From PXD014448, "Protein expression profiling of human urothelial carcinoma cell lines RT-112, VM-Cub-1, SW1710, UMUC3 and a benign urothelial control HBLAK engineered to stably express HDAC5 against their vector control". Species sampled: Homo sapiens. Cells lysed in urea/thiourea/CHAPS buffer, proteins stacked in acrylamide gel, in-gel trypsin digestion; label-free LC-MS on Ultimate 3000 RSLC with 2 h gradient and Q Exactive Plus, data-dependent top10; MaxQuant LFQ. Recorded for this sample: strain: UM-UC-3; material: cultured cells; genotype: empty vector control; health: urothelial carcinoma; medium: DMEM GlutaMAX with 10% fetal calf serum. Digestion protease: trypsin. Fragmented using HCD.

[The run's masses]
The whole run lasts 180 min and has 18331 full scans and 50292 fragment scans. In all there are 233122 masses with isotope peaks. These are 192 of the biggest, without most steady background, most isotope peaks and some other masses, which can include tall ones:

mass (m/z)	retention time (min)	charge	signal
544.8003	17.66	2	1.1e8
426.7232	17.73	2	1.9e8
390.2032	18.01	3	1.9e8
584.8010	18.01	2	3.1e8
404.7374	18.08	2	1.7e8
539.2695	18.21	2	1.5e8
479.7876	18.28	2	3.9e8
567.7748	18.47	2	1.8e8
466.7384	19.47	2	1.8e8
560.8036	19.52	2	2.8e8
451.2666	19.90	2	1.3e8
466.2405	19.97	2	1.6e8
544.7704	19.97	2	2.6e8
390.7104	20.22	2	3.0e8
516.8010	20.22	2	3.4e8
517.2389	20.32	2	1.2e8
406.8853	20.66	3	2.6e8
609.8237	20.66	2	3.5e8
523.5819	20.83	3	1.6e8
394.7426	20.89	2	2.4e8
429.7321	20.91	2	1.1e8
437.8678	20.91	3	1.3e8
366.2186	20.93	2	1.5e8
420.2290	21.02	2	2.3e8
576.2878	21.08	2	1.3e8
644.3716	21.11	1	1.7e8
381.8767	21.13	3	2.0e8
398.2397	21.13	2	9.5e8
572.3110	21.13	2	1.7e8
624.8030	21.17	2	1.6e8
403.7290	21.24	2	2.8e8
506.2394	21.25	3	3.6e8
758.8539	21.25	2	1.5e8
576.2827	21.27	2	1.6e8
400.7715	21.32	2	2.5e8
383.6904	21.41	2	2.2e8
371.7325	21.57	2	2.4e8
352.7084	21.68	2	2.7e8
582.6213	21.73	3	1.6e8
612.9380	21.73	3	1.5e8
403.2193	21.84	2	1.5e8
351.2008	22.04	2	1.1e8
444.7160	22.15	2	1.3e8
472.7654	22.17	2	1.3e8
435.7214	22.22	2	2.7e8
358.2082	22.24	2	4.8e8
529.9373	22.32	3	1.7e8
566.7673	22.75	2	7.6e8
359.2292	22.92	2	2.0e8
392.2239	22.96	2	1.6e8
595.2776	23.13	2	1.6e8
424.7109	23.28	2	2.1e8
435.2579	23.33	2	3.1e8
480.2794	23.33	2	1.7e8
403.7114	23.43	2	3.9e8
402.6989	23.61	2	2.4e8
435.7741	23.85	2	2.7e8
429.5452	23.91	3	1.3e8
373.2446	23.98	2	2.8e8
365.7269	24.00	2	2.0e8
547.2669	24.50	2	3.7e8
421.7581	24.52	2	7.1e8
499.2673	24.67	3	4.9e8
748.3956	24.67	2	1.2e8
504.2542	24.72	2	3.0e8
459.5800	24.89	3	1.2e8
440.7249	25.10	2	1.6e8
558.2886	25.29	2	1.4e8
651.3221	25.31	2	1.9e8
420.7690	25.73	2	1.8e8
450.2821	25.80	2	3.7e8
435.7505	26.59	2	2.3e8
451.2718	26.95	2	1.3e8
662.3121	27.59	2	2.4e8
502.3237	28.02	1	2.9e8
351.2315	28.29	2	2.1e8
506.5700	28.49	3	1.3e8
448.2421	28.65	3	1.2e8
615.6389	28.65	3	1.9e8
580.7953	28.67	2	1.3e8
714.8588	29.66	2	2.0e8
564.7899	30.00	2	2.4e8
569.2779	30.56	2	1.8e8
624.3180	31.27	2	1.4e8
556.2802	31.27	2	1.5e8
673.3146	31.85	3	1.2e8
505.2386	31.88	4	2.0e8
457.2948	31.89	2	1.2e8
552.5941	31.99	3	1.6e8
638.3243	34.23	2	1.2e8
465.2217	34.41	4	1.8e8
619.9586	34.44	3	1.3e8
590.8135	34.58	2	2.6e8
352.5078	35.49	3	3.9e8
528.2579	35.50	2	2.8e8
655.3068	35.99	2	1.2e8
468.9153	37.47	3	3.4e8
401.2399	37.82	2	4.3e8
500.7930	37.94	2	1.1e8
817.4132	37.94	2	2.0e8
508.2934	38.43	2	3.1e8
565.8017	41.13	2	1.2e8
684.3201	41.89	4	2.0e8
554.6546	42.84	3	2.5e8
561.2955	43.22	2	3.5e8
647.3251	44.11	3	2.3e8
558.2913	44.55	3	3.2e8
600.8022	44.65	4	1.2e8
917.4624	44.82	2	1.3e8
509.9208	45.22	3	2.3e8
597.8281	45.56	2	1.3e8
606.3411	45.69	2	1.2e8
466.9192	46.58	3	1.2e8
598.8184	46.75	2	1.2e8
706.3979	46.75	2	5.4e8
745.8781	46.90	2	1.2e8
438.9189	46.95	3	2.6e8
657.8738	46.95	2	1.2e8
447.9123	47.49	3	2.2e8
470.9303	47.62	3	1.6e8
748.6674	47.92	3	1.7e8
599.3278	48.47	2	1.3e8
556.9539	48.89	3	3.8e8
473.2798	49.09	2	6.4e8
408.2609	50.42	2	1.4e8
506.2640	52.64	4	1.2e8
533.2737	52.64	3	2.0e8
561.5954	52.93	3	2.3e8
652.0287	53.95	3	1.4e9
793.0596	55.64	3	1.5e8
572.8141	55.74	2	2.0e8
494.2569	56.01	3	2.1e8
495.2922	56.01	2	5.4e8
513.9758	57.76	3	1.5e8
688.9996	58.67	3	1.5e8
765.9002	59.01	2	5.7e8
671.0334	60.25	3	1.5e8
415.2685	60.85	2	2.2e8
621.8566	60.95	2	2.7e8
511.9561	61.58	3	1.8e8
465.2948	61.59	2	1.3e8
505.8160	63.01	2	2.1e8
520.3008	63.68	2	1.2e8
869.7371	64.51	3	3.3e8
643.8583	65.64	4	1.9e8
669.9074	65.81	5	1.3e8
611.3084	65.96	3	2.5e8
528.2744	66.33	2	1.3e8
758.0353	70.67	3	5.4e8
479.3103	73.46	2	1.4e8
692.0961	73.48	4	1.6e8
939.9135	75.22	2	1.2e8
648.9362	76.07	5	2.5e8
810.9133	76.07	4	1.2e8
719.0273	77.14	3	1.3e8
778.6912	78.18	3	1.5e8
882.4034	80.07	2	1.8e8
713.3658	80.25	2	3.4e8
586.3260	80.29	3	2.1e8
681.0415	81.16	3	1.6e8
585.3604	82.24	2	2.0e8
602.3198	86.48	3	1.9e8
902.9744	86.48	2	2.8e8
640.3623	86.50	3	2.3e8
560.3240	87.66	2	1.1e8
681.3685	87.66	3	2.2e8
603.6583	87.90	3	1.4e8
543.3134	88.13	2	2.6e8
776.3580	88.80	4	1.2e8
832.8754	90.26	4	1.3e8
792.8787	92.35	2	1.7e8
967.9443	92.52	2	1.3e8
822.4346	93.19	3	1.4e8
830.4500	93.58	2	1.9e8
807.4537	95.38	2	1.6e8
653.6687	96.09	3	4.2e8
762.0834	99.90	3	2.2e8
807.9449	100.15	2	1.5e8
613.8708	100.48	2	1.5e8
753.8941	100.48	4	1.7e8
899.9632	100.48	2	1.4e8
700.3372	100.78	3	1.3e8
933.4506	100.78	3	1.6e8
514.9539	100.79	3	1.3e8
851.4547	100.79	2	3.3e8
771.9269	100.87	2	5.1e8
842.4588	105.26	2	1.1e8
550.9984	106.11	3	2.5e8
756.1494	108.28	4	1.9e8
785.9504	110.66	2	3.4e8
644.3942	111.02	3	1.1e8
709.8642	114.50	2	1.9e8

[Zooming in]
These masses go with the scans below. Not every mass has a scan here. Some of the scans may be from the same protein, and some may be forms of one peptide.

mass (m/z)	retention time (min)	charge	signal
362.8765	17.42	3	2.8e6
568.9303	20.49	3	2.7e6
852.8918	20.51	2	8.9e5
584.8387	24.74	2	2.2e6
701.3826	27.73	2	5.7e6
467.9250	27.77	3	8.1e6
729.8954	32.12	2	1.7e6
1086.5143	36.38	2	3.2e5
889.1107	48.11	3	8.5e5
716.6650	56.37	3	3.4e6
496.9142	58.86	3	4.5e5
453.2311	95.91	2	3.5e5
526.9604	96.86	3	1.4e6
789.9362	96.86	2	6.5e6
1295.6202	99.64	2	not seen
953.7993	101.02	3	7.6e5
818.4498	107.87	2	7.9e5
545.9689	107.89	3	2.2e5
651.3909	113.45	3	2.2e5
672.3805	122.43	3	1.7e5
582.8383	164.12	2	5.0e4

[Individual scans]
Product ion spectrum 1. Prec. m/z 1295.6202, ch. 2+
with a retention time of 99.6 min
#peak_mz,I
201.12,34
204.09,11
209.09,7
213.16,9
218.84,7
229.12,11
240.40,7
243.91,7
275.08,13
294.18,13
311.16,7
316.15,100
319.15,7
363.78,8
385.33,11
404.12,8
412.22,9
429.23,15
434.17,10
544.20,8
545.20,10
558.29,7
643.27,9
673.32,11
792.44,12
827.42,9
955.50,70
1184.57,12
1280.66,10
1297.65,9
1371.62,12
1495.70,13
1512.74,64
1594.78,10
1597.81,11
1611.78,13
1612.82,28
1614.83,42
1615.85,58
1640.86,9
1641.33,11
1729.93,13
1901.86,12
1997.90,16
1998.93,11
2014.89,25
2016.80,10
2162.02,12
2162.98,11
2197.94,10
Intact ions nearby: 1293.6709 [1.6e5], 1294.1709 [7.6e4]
Assignments: b_3 (316.15), y_7 (955.50), y_12 (1512.74), b_2 (201.12), y_16-NH3 (1997.90), b_4 (429.23), y_12-NH3 (1495.70), y_2 (294.18), y_13 (1611.78), internal-NC[Carbamidomethyl] (275.08), y_6 (792.44), y_17 (2162.02), y_9 (1184.57), internal-LD (229.12), b_6-NH3 (673.32), y_13-NH3 (1594.78), b_18 (2197.94), y_10 (1297.65), internal-NC[Carbamidomethyl]E (404.12), b_5-H2O (558.29)
Sequences that fit: {"SLDLFNC[Carbamidomethyl]EVTNLNDYRENVFK": 0.99}
From: Acidic leucine-rich nuclear phosphoprotein 32 family member A (ANP32A, P39687)

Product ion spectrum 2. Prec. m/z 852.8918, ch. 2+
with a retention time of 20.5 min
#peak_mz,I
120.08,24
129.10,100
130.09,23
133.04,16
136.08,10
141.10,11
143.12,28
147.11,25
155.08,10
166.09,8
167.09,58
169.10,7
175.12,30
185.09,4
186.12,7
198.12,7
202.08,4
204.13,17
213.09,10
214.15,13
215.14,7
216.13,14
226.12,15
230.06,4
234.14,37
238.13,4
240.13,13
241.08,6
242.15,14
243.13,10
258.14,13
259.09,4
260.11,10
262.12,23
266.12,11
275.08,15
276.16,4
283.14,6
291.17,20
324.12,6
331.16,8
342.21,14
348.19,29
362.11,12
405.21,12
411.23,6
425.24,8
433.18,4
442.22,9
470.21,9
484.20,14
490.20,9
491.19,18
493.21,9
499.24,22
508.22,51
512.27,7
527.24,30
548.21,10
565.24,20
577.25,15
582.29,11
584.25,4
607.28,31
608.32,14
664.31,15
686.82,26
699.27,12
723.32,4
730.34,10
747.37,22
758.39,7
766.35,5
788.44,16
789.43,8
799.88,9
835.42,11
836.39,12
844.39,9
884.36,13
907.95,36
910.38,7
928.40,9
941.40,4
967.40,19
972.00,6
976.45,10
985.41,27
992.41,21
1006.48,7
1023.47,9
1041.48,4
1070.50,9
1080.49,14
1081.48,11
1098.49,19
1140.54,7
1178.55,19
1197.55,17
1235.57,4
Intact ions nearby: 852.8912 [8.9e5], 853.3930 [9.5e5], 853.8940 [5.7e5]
Assignments: y_1-H2O (129.10), y_4 (508.22), y_2 (234.14), y_5 (607.28), b_4 (527.24), y_3 (348.19), b_9 (985.41), y_12^2+ (686.82), y_1 (147.11), Imm-F (120.08), y_1-NH3 (130.09), b_2 (262.12), a_4 (499.24), y_11 (1178.55), b_10 (1098.49), b_9-H2O (967.40), y_4-NH3 (491.19), b_11 (1197.55), Imm-C(cam) (133.04), b_9-H2O^2+ (484.20), b_10-H2O (1080.49), y_2-H2O (216.13), b_8 (884.36), internal-C[Carbamidomethyl]NS (362.11), b_10-NH3 (1081.48), b_9^2+ (493.21), a_10 (1070.50), y_4-H2O (490.20), y_3-NH3 (331.16), y_9 (1006.48), b_5 (584.25)
Sequences that fit: {"FNAH[Carbamidomethyl]GDANTIVC[Carbamidomethyl]NSK": 0.50, "FNAHGD[Carbamidomethyl]ANTIVC[Carbamidomethyl]NSK": 0.20}
The site of the modification is ambiguous.
From: Galectin-1 (LGALS1, P09382), if the peptide is right

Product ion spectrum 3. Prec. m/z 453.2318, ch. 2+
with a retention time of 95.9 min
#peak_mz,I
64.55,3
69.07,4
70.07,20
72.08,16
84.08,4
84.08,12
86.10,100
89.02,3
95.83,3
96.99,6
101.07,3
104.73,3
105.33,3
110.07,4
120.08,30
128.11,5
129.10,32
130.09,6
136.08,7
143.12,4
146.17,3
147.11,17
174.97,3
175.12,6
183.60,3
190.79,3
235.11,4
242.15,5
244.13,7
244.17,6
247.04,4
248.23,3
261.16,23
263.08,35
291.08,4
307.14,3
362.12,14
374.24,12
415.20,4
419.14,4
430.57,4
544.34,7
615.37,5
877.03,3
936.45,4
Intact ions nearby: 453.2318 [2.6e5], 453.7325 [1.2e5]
Assignments: Imm-L/I (86.10), a_2 (263.08), y_1-H2O (129.10), Imm-F (120.08), y_2 (261.16), y_1 (147.11), b_3 (362.12), y_3 (374.24), Imm-K-NH3 (84.08), y_5 (544.34), y_2-NH3 (244.13), y_4^2+ (244.17), y_1-NH3 (130.09), internal-AGL (242.15), y_6 (615.37), b_2 (291.08), b_4 (419.14)
Sequences that fit: {"C[Pyro-carbamidomethyl]FAGLLNK": 0.75}
From: MMS19 nucleotide excision repair protein homolog (MMS19, Q96T76), if the peptide is right

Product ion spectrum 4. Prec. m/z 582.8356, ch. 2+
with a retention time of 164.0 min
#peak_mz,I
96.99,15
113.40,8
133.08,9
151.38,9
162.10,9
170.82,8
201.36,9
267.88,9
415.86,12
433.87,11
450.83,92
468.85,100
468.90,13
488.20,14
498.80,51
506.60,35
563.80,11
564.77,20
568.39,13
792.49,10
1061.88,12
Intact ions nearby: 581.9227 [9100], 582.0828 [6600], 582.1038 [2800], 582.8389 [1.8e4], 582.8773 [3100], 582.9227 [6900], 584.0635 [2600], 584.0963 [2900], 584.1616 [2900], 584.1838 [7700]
Assignments: y_7 (792.49)
Sequences that fit: {"SGIDFGSLLKK": 0.60}
From: ATP-binding cassette sub-family C member 4 (ABCC4, O15439), if the peptide is right

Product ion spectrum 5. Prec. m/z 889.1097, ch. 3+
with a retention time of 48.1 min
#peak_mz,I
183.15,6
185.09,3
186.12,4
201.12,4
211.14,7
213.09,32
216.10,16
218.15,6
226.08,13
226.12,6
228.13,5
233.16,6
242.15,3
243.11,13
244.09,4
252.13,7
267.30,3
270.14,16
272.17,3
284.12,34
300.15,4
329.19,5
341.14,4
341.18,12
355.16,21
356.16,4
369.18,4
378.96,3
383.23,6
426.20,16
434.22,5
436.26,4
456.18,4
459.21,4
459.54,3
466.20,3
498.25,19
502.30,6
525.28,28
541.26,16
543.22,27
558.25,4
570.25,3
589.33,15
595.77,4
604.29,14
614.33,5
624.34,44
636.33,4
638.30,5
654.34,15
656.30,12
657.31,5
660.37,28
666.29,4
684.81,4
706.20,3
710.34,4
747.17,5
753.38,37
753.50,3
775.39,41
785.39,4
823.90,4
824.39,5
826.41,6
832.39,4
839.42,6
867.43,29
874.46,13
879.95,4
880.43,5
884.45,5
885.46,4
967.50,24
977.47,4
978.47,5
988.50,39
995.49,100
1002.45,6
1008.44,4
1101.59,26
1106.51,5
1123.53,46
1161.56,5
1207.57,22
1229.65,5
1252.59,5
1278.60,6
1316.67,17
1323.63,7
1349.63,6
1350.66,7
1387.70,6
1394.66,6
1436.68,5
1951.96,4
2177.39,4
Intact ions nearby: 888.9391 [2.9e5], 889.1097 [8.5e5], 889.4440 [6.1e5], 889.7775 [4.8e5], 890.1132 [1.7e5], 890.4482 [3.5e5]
Assignments: b_8 (995.49), b_5 (624.34), y_8 (775.39), y_10 (988.50), b_6 (753.38), internal-PDA (284.12), internal-PD (213.09), b_7 (867.43), b_4 (525.28), y_7 (660.37), y_11 (1101.59), a_8 (967.50), b_10 (1207.57), internal-PDAA (355.16), b_8^2+ (498.25), y_13 (1316.67), internal-SQ (216.10), b_3 (426.20), y_6 (589.33), b_10^2+ (604.29), y_9 (874.46), internal-EN-H2O (226.08), internal-NQ (243.11), y_5 (502.30), b_11 (1278.60), internal-QP (226.12), b_12 (1349.63), b_15^2+ (839.42), y_14 (1387.70), y_2 (218.15), y_12 (1229.65), internal-LN (228.13), b_8-NH3 (978.47), b_7^2+ (434.22), b_13 (1436.68), y_2-NH3 (201.12), b_8-H2O (977.47), internal-QPD (341.14), b_10-NH3^2+ (595.77), internal-EN (244.09), internal-PD-CO (185.09), internal-PDAASQ (570.25), internal-QL (242.15)
Sequences that fit: {"[Carbamidomethyl]-RPDVVENQPDAASQLNVDASGNLAK": 0.70}
From: Methionine adenosyltransferase 2 subunit beta (MAT2B, Q9NZL9), if the peptide is right

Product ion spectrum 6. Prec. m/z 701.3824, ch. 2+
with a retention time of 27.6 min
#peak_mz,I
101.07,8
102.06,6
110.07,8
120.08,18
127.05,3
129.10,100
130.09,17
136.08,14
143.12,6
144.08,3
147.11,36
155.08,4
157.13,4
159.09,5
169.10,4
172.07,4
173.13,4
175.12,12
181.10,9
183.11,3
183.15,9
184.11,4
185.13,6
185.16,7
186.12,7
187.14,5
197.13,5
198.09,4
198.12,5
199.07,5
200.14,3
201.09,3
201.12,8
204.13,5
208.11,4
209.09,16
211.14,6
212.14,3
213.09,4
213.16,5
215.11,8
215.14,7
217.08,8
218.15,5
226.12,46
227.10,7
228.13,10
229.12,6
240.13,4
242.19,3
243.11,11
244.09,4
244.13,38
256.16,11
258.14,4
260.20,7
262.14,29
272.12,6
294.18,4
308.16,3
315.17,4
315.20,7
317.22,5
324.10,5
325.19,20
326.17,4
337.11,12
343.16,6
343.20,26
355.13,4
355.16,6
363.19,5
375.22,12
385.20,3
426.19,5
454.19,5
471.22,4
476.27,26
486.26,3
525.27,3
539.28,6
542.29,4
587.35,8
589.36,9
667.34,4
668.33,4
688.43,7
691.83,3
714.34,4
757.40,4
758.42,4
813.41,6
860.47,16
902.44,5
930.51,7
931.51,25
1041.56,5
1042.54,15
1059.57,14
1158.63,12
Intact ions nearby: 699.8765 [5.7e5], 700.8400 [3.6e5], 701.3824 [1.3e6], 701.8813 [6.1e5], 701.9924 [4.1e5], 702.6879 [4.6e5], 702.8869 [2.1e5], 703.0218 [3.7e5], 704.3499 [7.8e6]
Assignments: y_1-H2O (129.10), b_2-H2O (226.12), b_2 (244.13), y_1 (147.11), y_2 (262.14), y_4 (476.27), b_3 (343.20), y_9 (931.51), b_3-H2O (325.19), y_1-NH3 (130.09), y_8 (860.47), y_10-NH3 (1042.54), y_10 (1059.57), y_11 (1158.63), y_3 (375.22), internal-VQ (228.13), y_5 (589.36), Imm-Q (101.07), internal-ID-CO (201.12), internal-IT (215.14), y_6 (688.43), b_2-NH3 (227.10), a_3 (315.20), internal-VI-CO (185.16), internal-ID (229.12), b_8 (813.41), internal-AGDV (343.16), internal-GDV (272.12), y_10-H2O (1041.56), internal-IT-H2O (197.13), internal-VI (213.16), internal-IT-CO (187.14), internal-AGD (244.09), b_3-NH3 (326.17), b_7 (714.34), b_5 (542.29), b_5-NH3 (525.27), internal-VQ-CO (200.14)
Sequences that fit: {"DKVQAGDVITIDK": 0.99}
From: RuvB-like 2 (RUVBL2, Q9Y230)

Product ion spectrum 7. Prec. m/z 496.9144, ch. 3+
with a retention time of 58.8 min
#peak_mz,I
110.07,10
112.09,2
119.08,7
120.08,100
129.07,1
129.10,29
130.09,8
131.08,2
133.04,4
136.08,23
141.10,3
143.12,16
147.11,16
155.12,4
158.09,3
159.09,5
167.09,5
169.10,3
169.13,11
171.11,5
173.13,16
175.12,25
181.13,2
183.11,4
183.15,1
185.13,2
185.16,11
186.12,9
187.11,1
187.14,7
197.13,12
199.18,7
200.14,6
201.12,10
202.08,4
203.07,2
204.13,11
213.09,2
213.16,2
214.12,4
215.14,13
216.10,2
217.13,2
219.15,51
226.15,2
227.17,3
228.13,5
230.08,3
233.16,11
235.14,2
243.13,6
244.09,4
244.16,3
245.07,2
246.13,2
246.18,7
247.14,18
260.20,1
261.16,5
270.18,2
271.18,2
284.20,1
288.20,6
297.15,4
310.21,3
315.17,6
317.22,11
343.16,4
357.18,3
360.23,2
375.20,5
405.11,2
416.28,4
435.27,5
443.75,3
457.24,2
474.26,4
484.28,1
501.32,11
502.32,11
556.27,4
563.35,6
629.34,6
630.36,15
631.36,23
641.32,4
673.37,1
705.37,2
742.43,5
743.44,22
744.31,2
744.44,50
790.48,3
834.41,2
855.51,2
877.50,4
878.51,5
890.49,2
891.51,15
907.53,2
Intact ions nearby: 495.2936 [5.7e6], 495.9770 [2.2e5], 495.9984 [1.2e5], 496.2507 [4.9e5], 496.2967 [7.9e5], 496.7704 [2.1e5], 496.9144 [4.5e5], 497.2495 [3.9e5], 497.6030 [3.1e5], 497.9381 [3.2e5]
Assignments: Imm-F (120.08), y_1 (175.12), Imm-H (110.07), y_2 (288.20), y_4 (629.34), y_5 (742.43), y_3 (435.27), Imm-C(cam) (133.04), y_1-NH3 (158.09), y_2-NH3 (271.18), Imm-R-NH3 (112.09), b_2-NH3 (213.09), y_6 (855.51)
Sequences that fit: {"TQDEC[Carbamidomethyl]ILH[Carbamidomethyl]FLR": 0.75}
From: SWI/SNF complex subunit SMARCC1 (SMARCC1, Q92922) (or a close relative), if the peptide is right

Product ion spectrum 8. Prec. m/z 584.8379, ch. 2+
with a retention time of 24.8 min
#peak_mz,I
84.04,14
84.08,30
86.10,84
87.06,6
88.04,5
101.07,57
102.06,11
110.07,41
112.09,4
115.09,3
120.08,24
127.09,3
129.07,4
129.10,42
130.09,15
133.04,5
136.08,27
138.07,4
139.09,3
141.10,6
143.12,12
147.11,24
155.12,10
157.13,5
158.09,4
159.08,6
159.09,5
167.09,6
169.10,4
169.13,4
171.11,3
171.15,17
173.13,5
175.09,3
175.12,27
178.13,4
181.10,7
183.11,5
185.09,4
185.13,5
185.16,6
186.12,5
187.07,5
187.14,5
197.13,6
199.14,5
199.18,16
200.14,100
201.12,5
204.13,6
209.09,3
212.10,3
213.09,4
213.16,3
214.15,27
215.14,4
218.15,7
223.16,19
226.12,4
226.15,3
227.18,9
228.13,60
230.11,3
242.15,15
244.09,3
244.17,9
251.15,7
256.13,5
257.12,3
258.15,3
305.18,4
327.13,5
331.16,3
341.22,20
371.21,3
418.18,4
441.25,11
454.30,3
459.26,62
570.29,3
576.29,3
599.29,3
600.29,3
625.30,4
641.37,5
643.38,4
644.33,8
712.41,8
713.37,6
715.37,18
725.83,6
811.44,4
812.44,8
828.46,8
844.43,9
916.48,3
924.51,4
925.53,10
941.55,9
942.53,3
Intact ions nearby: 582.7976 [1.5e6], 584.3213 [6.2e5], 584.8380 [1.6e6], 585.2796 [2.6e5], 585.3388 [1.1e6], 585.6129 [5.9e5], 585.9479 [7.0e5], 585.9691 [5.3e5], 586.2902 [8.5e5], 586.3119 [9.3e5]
Assignments: a_2 (200.14), Imm-L/I (86.10), y_5 (459.26), b_2 (228.13), a_1 (101.07), y_1-H2O (129.10), Imm-K-NH3 (84.08), y_1 (147.11), b_3 (341.22), y_8 (715.37), internal-LI-CO (199.18), y_1-NH3 (130.09), internal-IAG (242.15), Imm-Q-NH3 (84.04), y_5-H2O (441.25), y_10 (941.55), internal-LI (227.18), y_7 (644.33), y_9 (828.46), y_2 (204.13), internal-GT (159.08), internal-VL-CO (185.16), internal-PGT (256.13), internal-IA (185.13), y_2-H2O (186.12), internal-IA-CO (157.13), b_1 (129.07), internal-QP (226.12), y_3 (305.18), y_10-NH3 (924.51), internal-VL (213.16), y_6-NH3 (570.29), internal-AGQ (257.12), b_4 (454.30)
Sequences that fit: {"[Carbamidomethyl]-AVLIAGQPGTGK": 0.85}
From: RuvB-like 2 (RUVBL2, Q9Y230)

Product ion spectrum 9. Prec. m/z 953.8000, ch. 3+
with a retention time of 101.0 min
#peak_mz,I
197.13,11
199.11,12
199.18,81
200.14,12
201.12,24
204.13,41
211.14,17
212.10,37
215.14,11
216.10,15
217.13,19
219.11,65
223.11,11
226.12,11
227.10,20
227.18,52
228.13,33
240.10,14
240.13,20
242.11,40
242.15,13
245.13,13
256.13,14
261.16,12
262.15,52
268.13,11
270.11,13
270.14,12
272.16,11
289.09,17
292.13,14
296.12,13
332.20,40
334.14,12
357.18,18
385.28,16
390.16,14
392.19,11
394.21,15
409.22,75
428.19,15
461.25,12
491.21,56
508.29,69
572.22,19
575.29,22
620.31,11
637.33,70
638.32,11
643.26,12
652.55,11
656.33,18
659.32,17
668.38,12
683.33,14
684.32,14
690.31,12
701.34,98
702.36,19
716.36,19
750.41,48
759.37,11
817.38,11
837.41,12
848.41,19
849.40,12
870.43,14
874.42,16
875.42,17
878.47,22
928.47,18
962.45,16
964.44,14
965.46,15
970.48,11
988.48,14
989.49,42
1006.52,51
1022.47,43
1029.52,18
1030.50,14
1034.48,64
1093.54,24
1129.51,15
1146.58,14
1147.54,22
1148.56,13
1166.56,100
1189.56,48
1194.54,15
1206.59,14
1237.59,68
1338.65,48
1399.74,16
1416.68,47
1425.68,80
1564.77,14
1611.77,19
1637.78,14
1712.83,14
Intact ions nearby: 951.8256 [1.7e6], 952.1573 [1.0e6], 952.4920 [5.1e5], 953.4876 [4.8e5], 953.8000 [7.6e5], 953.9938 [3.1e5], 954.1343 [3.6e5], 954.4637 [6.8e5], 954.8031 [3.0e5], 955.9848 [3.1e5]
Assignments: y_9 (1166.56), a_2 (199.18), y_12 (1425.68), y_3 (409.22), y_5 (637.33), y_4 (508.29), y_10 (1237.59), b_10 (1034.48), b_2 (227.18), y_2 (262.15), y_8 (1006.52), y_11 (1338.65), y_6 (750.41), b_14-H2O (1416.68), y_8-NH3 (989.49), internal-IS (201.12), y_7 (878.47), b_7-H2O (702.36), b_8 (848.41), y_14 (1611.77), internal-C[Carbamidomethyl]Q (289.09), internal-YQ (292.13), y_15 (1712.83), y_2-NH3 (245.13), y_9-H2O (1148.56), internal-QL (242.15), y_23^3+ (849.40), y_5-NH3 (620.31), internal-IT-H2O (197.13), internal-IT (215.14), y_3-NH3 (392.19)
Sequences that fit: {"LISDAGYQGEITSVSTAC[Carbamidomethyl]QQLEVFSR": 0.99}
From: Negative elongation factor C/D (NELFCD, Q8IXH7)

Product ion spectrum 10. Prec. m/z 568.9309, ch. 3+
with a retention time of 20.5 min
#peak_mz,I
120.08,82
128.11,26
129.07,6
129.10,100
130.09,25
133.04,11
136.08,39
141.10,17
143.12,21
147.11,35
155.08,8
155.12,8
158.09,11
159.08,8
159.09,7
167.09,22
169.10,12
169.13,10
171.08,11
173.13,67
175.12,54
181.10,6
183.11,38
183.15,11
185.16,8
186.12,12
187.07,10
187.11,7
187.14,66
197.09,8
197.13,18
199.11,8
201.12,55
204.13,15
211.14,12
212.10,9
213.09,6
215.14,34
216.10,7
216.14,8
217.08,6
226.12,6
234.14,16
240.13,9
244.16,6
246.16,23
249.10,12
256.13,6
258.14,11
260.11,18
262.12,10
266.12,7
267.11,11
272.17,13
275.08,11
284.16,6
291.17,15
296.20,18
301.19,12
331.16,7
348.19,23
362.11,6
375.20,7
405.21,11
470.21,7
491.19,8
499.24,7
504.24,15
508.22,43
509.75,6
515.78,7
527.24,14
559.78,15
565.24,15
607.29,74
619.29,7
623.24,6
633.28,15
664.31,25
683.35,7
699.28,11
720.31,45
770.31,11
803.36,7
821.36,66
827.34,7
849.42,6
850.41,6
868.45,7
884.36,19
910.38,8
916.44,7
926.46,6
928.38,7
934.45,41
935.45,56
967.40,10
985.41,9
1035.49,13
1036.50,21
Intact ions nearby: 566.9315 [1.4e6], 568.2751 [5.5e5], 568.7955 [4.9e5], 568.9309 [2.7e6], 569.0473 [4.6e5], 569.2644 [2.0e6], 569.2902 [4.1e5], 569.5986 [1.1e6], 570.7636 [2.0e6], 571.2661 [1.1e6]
Assignments: y_1-H2O (129.10), Imm-F (120.08), y_5 (607.29), y_8 (935.45), y_4 (508.22), y_1 (147.11), y_1-NH3 (130.09), y_3 (348.19), b_8 (884.36), y_2 (234.14), b_4 (527.24), b_7 (770.31), Imm-C(cam) (133.04), b_6 (699.28), b_2 (262.12), b_9-H2O (967.40), b_9 (985.41), y_4-NH3 (491.19), y_2-H2O (216.14), a_4 (499.24), y_3-NH3 (331.16), internal-C[Carbamidomethyl]NS (362.11)
Sequences that fit: {"FNAH[Carbamidomethyl]GDANTIVC[Carbamidomethyl]NSK": 0.35, "[Carbamidomethyl]-FNAHGDANTIVC[Carbamidomethyl]NSK": 0.30, "FNAHGD[Carbamidomethyl]ANTIVC[Carbamidomethyl]NSK": 0.05}
The site of the modification is ambiguous.
From: Galectin-1 (LGALS1, P09382), if the peptide is right

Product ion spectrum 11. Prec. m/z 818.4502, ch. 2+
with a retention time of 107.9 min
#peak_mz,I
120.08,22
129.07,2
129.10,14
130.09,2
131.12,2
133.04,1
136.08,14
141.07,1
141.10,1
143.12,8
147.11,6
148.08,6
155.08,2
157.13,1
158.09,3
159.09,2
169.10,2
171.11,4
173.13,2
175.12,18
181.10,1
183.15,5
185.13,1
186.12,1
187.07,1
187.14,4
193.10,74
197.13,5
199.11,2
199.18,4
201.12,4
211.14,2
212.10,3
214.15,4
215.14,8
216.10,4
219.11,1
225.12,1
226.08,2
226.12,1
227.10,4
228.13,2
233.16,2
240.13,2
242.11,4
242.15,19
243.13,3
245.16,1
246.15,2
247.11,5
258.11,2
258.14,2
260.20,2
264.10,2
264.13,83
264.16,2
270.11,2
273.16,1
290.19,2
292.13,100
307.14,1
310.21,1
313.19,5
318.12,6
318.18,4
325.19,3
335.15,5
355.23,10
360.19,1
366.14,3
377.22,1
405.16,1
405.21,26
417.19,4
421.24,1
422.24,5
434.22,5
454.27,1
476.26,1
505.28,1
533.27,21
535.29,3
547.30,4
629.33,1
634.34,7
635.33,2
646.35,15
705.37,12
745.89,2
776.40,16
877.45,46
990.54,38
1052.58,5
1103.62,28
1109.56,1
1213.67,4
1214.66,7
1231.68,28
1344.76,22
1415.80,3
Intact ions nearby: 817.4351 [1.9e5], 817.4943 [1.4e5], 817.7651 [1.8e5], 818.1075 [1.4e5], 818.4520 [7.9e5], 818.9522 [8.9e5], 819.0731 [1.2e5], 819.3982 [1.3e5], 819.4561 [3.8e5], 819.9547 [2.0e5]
Assignments: b_2 (292.13), a_2 (264.13), a_1 (193.10), y_8 (877.45), y_9 (990.54), y_11 (1231.68), y_10 (1103.62), b_3 (405.21), y_12 (1344.76), b_4 (533.27), internal-IQ (242.15), y_1 (175.12), y_7 (776.40), b_5 (646.35), Imm-Y (136.08), y_6 (705.37), internal-IQL (355.23), internal-IT (215.14), y_11-NH3 (1214.66), y_5 (634.34), y_2-NH3 (318.12), internal-IT-H2O (197.13), internal-AIQ (313.19), y_2 (335.15), y_3 (434.22), internal-IT-CO (187.14), internal-SL (201.12), y_4 (547.30), internal-IQ-CO (214.15), y_11-H2O (1213.67), y_3-NH3 (417.19), y_1-NH3 (158.09), y_13 (1415.80), internal-SL-CO (173.13), internal-AI (185.13), internal-AI-CO (157.13), a_3 (377.22), Imm-C(cam) (133.04), a_4 (505.28), b_5-NH3 (629.33)
Sequences that fit: {"[Carbamidomethyl]-YAIQLITAASLVC[Carbamidomethyl]R": 0.90}
From: RuvB-like 2 (RUVBL2, Q9Y230)

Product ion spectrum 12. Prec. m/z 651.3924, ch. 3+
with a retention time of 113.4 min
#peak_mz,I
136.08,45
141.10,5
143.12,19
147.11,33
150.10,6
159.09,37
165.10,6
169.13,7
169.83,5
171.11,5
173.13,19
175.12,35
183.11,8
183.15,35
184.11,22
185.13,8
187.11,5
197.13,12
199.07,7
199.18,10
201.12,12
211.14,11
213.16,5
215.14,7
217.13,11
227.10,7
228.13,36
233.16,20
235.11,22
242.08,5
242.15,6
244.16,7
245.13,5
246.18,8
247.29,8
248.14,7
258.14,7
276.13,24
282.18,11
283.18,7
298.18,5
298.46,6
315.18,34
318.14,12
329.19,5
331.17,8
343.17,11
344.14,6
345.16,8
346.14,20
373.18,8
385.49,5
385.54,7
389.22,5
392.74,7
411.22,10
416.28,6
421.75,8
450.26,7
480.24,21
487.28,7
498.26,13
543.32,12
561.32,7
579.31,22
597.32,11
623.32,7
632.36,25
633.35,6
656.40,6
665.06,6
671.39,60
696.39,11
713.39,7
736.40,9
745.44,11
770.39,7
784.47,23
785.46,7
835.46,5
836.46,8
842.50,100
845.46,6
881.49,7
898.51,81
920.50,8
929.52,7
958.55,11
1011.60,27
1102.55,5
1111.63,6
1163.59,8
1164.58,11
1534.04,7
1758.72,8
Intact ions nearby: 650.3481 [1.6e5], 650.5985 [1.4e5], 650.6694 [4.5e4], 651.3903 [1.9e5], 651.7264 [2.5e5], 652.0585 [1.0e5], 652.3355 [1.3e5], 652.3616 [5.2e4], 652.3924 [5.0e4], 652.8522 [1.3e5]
Assignments: y_8 (842.50), b_8 (898.51), b_6 (671.39), y_1 (147.11), b_9 (1011.60), y_6 (632.36), internal-FGA (276.13), b_7 (784.47), y_3^2+ (173.13), y_5-H2O (543.32), y_7 (745.44), internal-PLA (282.18), internal-PLAESV (597.32), internal-PLAE (411.22), internal-PFGA (373.18), y_8^2+ (421.75), y_2 (246.18), b_8-NH3 (881.49), y_5 (561.32), b_7^2+ (392.74), b_2 (283.18), internal-GAI (242.15), internal-FGAI (389.22)
Sequences that fit: {"[Carbamidomethyl]-KPFGAILNLVPLAESVVK": 0.35, "K[Carbamidomethyl]PFGAILNLVPLAESVVK": 0.20}
The site of the modification is ambiguous.
From: Thymidine kinase, cytosolic (TK1, P04183), if the peptide is right

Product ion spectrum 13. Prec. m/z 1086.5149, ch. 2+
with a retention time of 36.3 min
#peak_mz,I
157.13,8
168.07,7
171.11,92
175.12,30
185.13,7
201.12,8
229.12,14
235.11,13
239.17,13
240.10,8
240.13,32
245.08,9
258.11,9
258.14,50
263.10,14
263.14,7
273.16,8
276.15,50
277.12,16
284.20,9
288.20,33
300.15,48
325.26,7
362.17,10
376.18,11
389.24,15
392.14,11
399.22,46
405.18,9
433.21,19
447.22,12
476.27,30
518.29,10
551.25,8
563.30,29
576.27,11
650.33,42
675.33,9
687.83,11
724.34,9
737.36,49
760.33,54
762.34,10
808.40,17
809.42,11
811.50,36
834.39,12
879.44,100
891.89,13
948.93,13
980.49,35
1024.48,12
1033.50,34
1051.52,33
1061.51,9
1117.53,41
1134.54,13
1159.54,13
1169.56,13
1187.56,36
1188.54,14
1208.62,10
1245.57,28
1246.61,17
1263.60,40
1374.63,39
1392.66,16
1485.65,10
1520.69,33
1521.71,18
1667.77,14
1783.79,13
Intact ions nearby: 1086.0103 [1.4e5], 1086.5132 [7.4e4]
Assignments: b_2 (171.11), y_2 (276.15), y_2-H2O (258.14), y_7 (737.36), internal-ALD (300.15), b_4 (399.22), y_6 (650.33), y_4 (476.27), y_5 (563.30), y_8 (808.40), y_3 (389.24), b_17 (1783.79), internal-ALDF (447.22), internal-LDF (376.18), internal-DFE (392.14), internal-FEQ (405.18), b_6 (675.33), b_3 (284.20)
Sequences that fit: {"VALDFEQEMAMVASSSSLEK": 0.98}
From: POTE ankyrin domain family member J (POTEJ, P0CG39)

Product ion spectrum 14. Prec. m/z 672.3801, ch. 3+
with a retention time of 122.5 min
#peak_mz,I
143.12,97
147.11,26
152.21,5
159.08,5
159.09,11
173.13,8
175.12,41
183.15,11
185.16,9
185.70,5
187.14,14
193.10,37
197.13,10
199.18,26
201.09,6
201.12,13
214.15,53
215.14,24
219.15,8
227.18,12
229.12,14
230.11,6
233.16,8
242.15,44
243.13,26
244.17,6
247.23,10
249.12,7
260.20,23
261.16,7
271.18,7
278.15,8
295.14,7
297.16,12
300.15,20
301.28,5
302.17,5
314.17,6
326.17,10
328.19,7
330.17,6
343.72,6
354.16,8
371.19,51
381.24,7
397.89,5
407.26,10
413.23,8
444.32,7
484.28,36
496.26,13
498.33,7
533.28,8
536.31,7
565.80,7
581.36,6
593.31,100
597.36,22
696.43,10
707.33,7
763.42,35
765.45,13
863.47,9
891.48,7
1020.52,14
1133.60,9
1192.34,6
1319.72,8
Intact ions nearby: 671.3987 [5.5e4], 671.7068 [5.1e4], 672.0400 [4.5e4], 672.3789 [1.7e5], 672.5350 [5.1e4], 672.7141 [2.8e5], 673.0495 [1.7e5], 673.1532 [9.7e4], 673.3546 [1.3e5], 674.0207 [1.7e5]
Assignments: y_5 (593.31), a_1 (143.12), a_2 (214.15), b_3 (371.19), b_2 (242.15), y_1 (175.12), b_4 (484.28), y_7 (763.42), internal-LL-CO (199.18), internal-EL (243.13), internal-EL-CO (215.14), b_5 (597.36), y_9 (1020.52), y_4 (496.26), b_7-H2O (765.45), y_5^2+ (297.16), internal-LL (227.18), b_6 (696.43), y_10 (1133.60), y_8 (891.48), internal-AE (201.09), internal-AEL (314.17)
Sequences that fit: {"[Carbamidomethyl]-LAELLVSVLEQGLPPSHR": 0.75}
From: Chaperone Ric-8A (RIC8A, Q9NPQ8), if the peptide is right

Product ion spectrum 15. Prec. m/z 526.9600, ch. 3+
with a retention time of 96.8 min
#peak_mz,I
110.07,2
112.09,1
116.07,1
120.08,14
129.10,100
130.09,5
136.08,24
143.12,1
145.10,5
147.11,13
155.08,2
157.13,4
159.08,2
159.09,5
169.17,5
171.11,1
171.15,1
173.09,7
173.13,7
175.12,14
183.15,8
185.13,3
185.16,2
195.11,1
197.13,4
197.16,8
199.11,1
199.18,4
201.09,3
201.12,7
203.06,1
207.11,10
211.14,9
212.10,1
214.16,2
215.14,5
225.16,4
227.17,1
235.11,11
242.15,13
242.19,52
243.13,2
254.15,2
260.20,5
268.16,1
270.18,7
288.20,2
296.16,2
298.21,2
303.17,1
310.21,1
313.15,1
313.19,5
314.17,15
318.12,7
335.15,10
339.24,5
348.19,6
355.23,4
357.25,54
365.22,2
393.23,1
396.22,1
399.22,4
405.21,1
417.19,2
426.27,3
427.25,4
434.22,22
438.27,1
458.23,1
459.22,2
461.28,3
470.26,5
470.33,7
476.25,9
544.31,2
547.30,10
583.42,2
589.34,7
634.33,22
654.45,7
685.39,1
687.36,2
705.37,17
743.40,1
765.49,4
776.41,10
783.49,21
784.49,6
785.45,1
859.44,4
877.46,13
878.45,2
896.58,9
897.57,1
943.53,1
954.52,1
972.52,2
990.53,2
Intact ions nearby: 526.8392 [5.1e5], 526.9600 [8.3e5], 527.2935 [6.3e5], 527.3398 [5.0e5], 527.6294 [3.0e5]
Against scan 11, this peptide measures about 57.03 Da lighter. Recurring here: that scan's y_2, y_3, y_4, y_5, y_6, y_7, y_8 and y_9. Moved by the same mass: that scan's b_2 to 235.11, b_3 to 348.19, b_4 to 476.25, b_5 to 589.34.
Assignments: Imm-Y (136.08), y_5 (634.33), y_3 (434.22), y_6 (705.37), y_1 (175.12), y_8 (877.46), b_2 (235.11), a_2 (207.11), y_7 (776.41), y_2 (335.15), y_4 (547.30), b_4 (476.25), y_2-NH3 (318.12), b_5 (589.34), b_3 (348.19), internal-AIQ (313.19), y_8-H2O (859.44), internal-IQL (355.23), internal-AIQL (426.27), b_4-NH3 (459.22), y_6-H2O (687.36), y_3-NH3 (417.19), y_9 (990.53), y_9-H2O (972.52), b_7-H2O (785.45), Imm-R-NH3 (112.09), b_6-NH3 (685.39)
Sequences that fit: {"YAIQLITAASLVC[Carbamidomethyl]R": 0.99}
From: RuvB-like 2 (RUVBL2, Q9Y230)

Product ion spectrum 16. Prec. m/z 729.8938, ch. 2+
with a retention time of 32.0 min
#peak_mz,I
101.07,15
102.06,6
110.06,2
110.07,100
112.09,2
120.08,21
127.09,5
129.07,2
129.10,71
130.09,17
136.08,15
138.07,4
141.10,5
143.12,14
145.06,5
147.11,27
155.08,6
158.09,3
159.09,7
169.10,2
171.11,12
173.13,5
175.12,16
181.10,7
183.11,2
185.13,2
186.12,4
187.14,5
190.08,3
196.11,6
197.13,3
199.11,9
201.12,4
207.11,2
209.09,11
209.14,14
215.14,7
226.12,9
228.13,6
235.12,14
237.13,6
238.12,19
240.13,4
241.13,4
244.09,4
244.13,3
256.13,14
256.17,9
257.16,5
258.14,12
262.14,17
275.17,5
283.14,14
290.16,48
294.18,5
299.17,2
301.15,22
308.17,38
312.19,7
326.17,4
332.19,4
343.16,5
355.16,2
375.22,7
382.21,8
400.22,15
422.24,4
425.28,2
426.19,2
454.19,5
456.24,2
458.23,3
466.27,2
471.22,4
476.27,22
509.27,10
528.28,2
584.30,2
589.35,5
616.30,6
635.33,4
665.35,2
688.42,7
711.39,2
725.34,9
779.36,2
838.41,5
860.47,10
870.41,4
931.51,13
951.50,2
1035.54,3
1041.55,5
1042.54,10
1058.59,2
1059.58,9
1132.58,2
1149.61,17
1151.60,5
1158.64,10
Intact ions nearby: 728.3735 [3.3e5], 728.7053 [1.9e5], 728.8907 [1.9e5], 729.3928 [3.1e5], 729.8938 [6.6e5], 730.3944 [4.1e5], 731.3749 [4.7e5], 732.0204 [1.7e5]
Against scan 6, the neutral mass is about 57.02 Da heavier. Shared peaks include that scan's y_3, y_4, y_5, y_6, y_8, y_9, y_10 and y_11. Moved by the same mass: that scan's b_2 to 301.15, b_3 to 400.22.
Assignments: y_1-H2O (129.10), y_1 (147.11), b_2 (301.15), y_4 (476.27), y_2 (262.14), y_1-NH3 (130.09), Imm-Q (101.07), b_3 (400.22), b_2-H2O (283.14), y_9 (931.51), y_11 (1158.64), y_10-NH3 (1042.54), y_8 (860.47), y_10 (1059.58), b_3-H2O (382.21), y_3 (375.22), y_6 (688.42), y_5 (589.35), a_1 (145.06), internal-AGDV (343.16), y_10-H2O (1041.55), internal-AGD (244.09), y_2-H2O (244.13), b_4 (528.28), internal-VQA (299.17)
Sequences that fit: {"[Carbamidomethyl]-DKVQAGDVITIDK": 0.60, "DK[Carbamidomethyl]VQAGDVITIDK": 0.10}
The site of the modification is ambiguous.
From: RuvB-like 2 (RUVBL2, Q9Y230), if the peptide is right

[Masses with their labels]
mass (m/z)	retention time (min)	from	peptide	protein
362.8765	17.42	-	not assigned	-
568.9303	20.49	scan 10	FNAH[Carbamidomethyl]GDANTIVC[Carbamidomethyl]NSK (only a guess)	LGALS1, if the peptide is right
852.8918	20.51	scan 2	FNAH[Carbamidomethyl]GDANTIVC[Carbamidomethyl]NSK (uncertain)	LGALS1, if the peptide is right
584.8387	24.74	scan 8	[Carbamidomethyl]-AVLIAGQPGTGK	RUVBL2
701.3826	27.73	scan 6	DKVQAGDVITIDK	RUVBL2
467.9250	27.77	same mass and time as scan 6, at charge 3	DKVQAGDVITIDK	RUVBL2
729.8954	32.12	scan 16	[Carbamidomethyl]-DKVQAGDVITIDK (uncertain)	RUVBL2, if the peptide is right
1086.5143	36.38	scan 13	VALDFEQEMAMVASSSSLEK	POTEJ
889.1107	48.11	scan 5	[Carbamidomethyl]-RPDVVENQPDAASQLNVDASGNLAK (uncertain)	MAT2B, if the peptide is right
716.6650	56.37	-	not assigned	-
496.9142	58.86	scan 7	TQDEC[Carbamidomethyl]ILH[Carbamidomethyl]FLR (uncertain)	SMARCC1 (or a close relative), if the peptide is right
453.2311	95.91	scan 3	C[Pyro-carbamidomethyl]FAGLLNK (uncertain)	MMS19, if the peptide is right
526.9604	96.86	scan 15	YAIQLITAASLVC[Carbamidomethyl]R	RUVBL2
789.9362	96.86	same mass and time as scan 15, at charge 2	YAIQLITAASLVC[Carbamidomethyl]R	RUVBL2
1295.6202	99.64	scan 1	SLDLFNC[Carbamidomethyl]EVTNLNDYRENVFK	ANP32A
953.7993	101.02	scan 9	LISDAGYQGEITSVSTAC[Carbamidomethyl]QQLEVFSR	NELFCD
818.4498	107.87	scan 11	[Carbamidomethyl]-YAIQLITAASLVC[Carbamidomethyl]R	RUVBL2
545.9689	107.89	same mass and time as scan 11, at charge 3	[Carbamidomethyl]-YAIQLITAASLVC[Carbamidomethyl]R	RUVBL2
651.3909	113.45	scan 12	[Carbamidomethyl]-KPFGAILNLVPLAESVVK (only a guess)	TK1, if the peptide is right
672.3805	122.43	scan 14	[Carbamidomethyl]-LAELLVSVLEQGLPPSHR (uncertain)	RIC8A, if the peptide is right
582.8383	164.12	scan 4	SGIDFGSLLKK (uncertain)	ABCC4, if the peptide is right

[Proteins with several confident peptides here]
- Scans 6, 8, 11 and 15: 3 peptides of RuvB-like 2 (RUVBL2, Q9Y230). These scans cover residues 72-83, 185-197 and 401-414 of its 463 residues. Scan 16 may belong here too.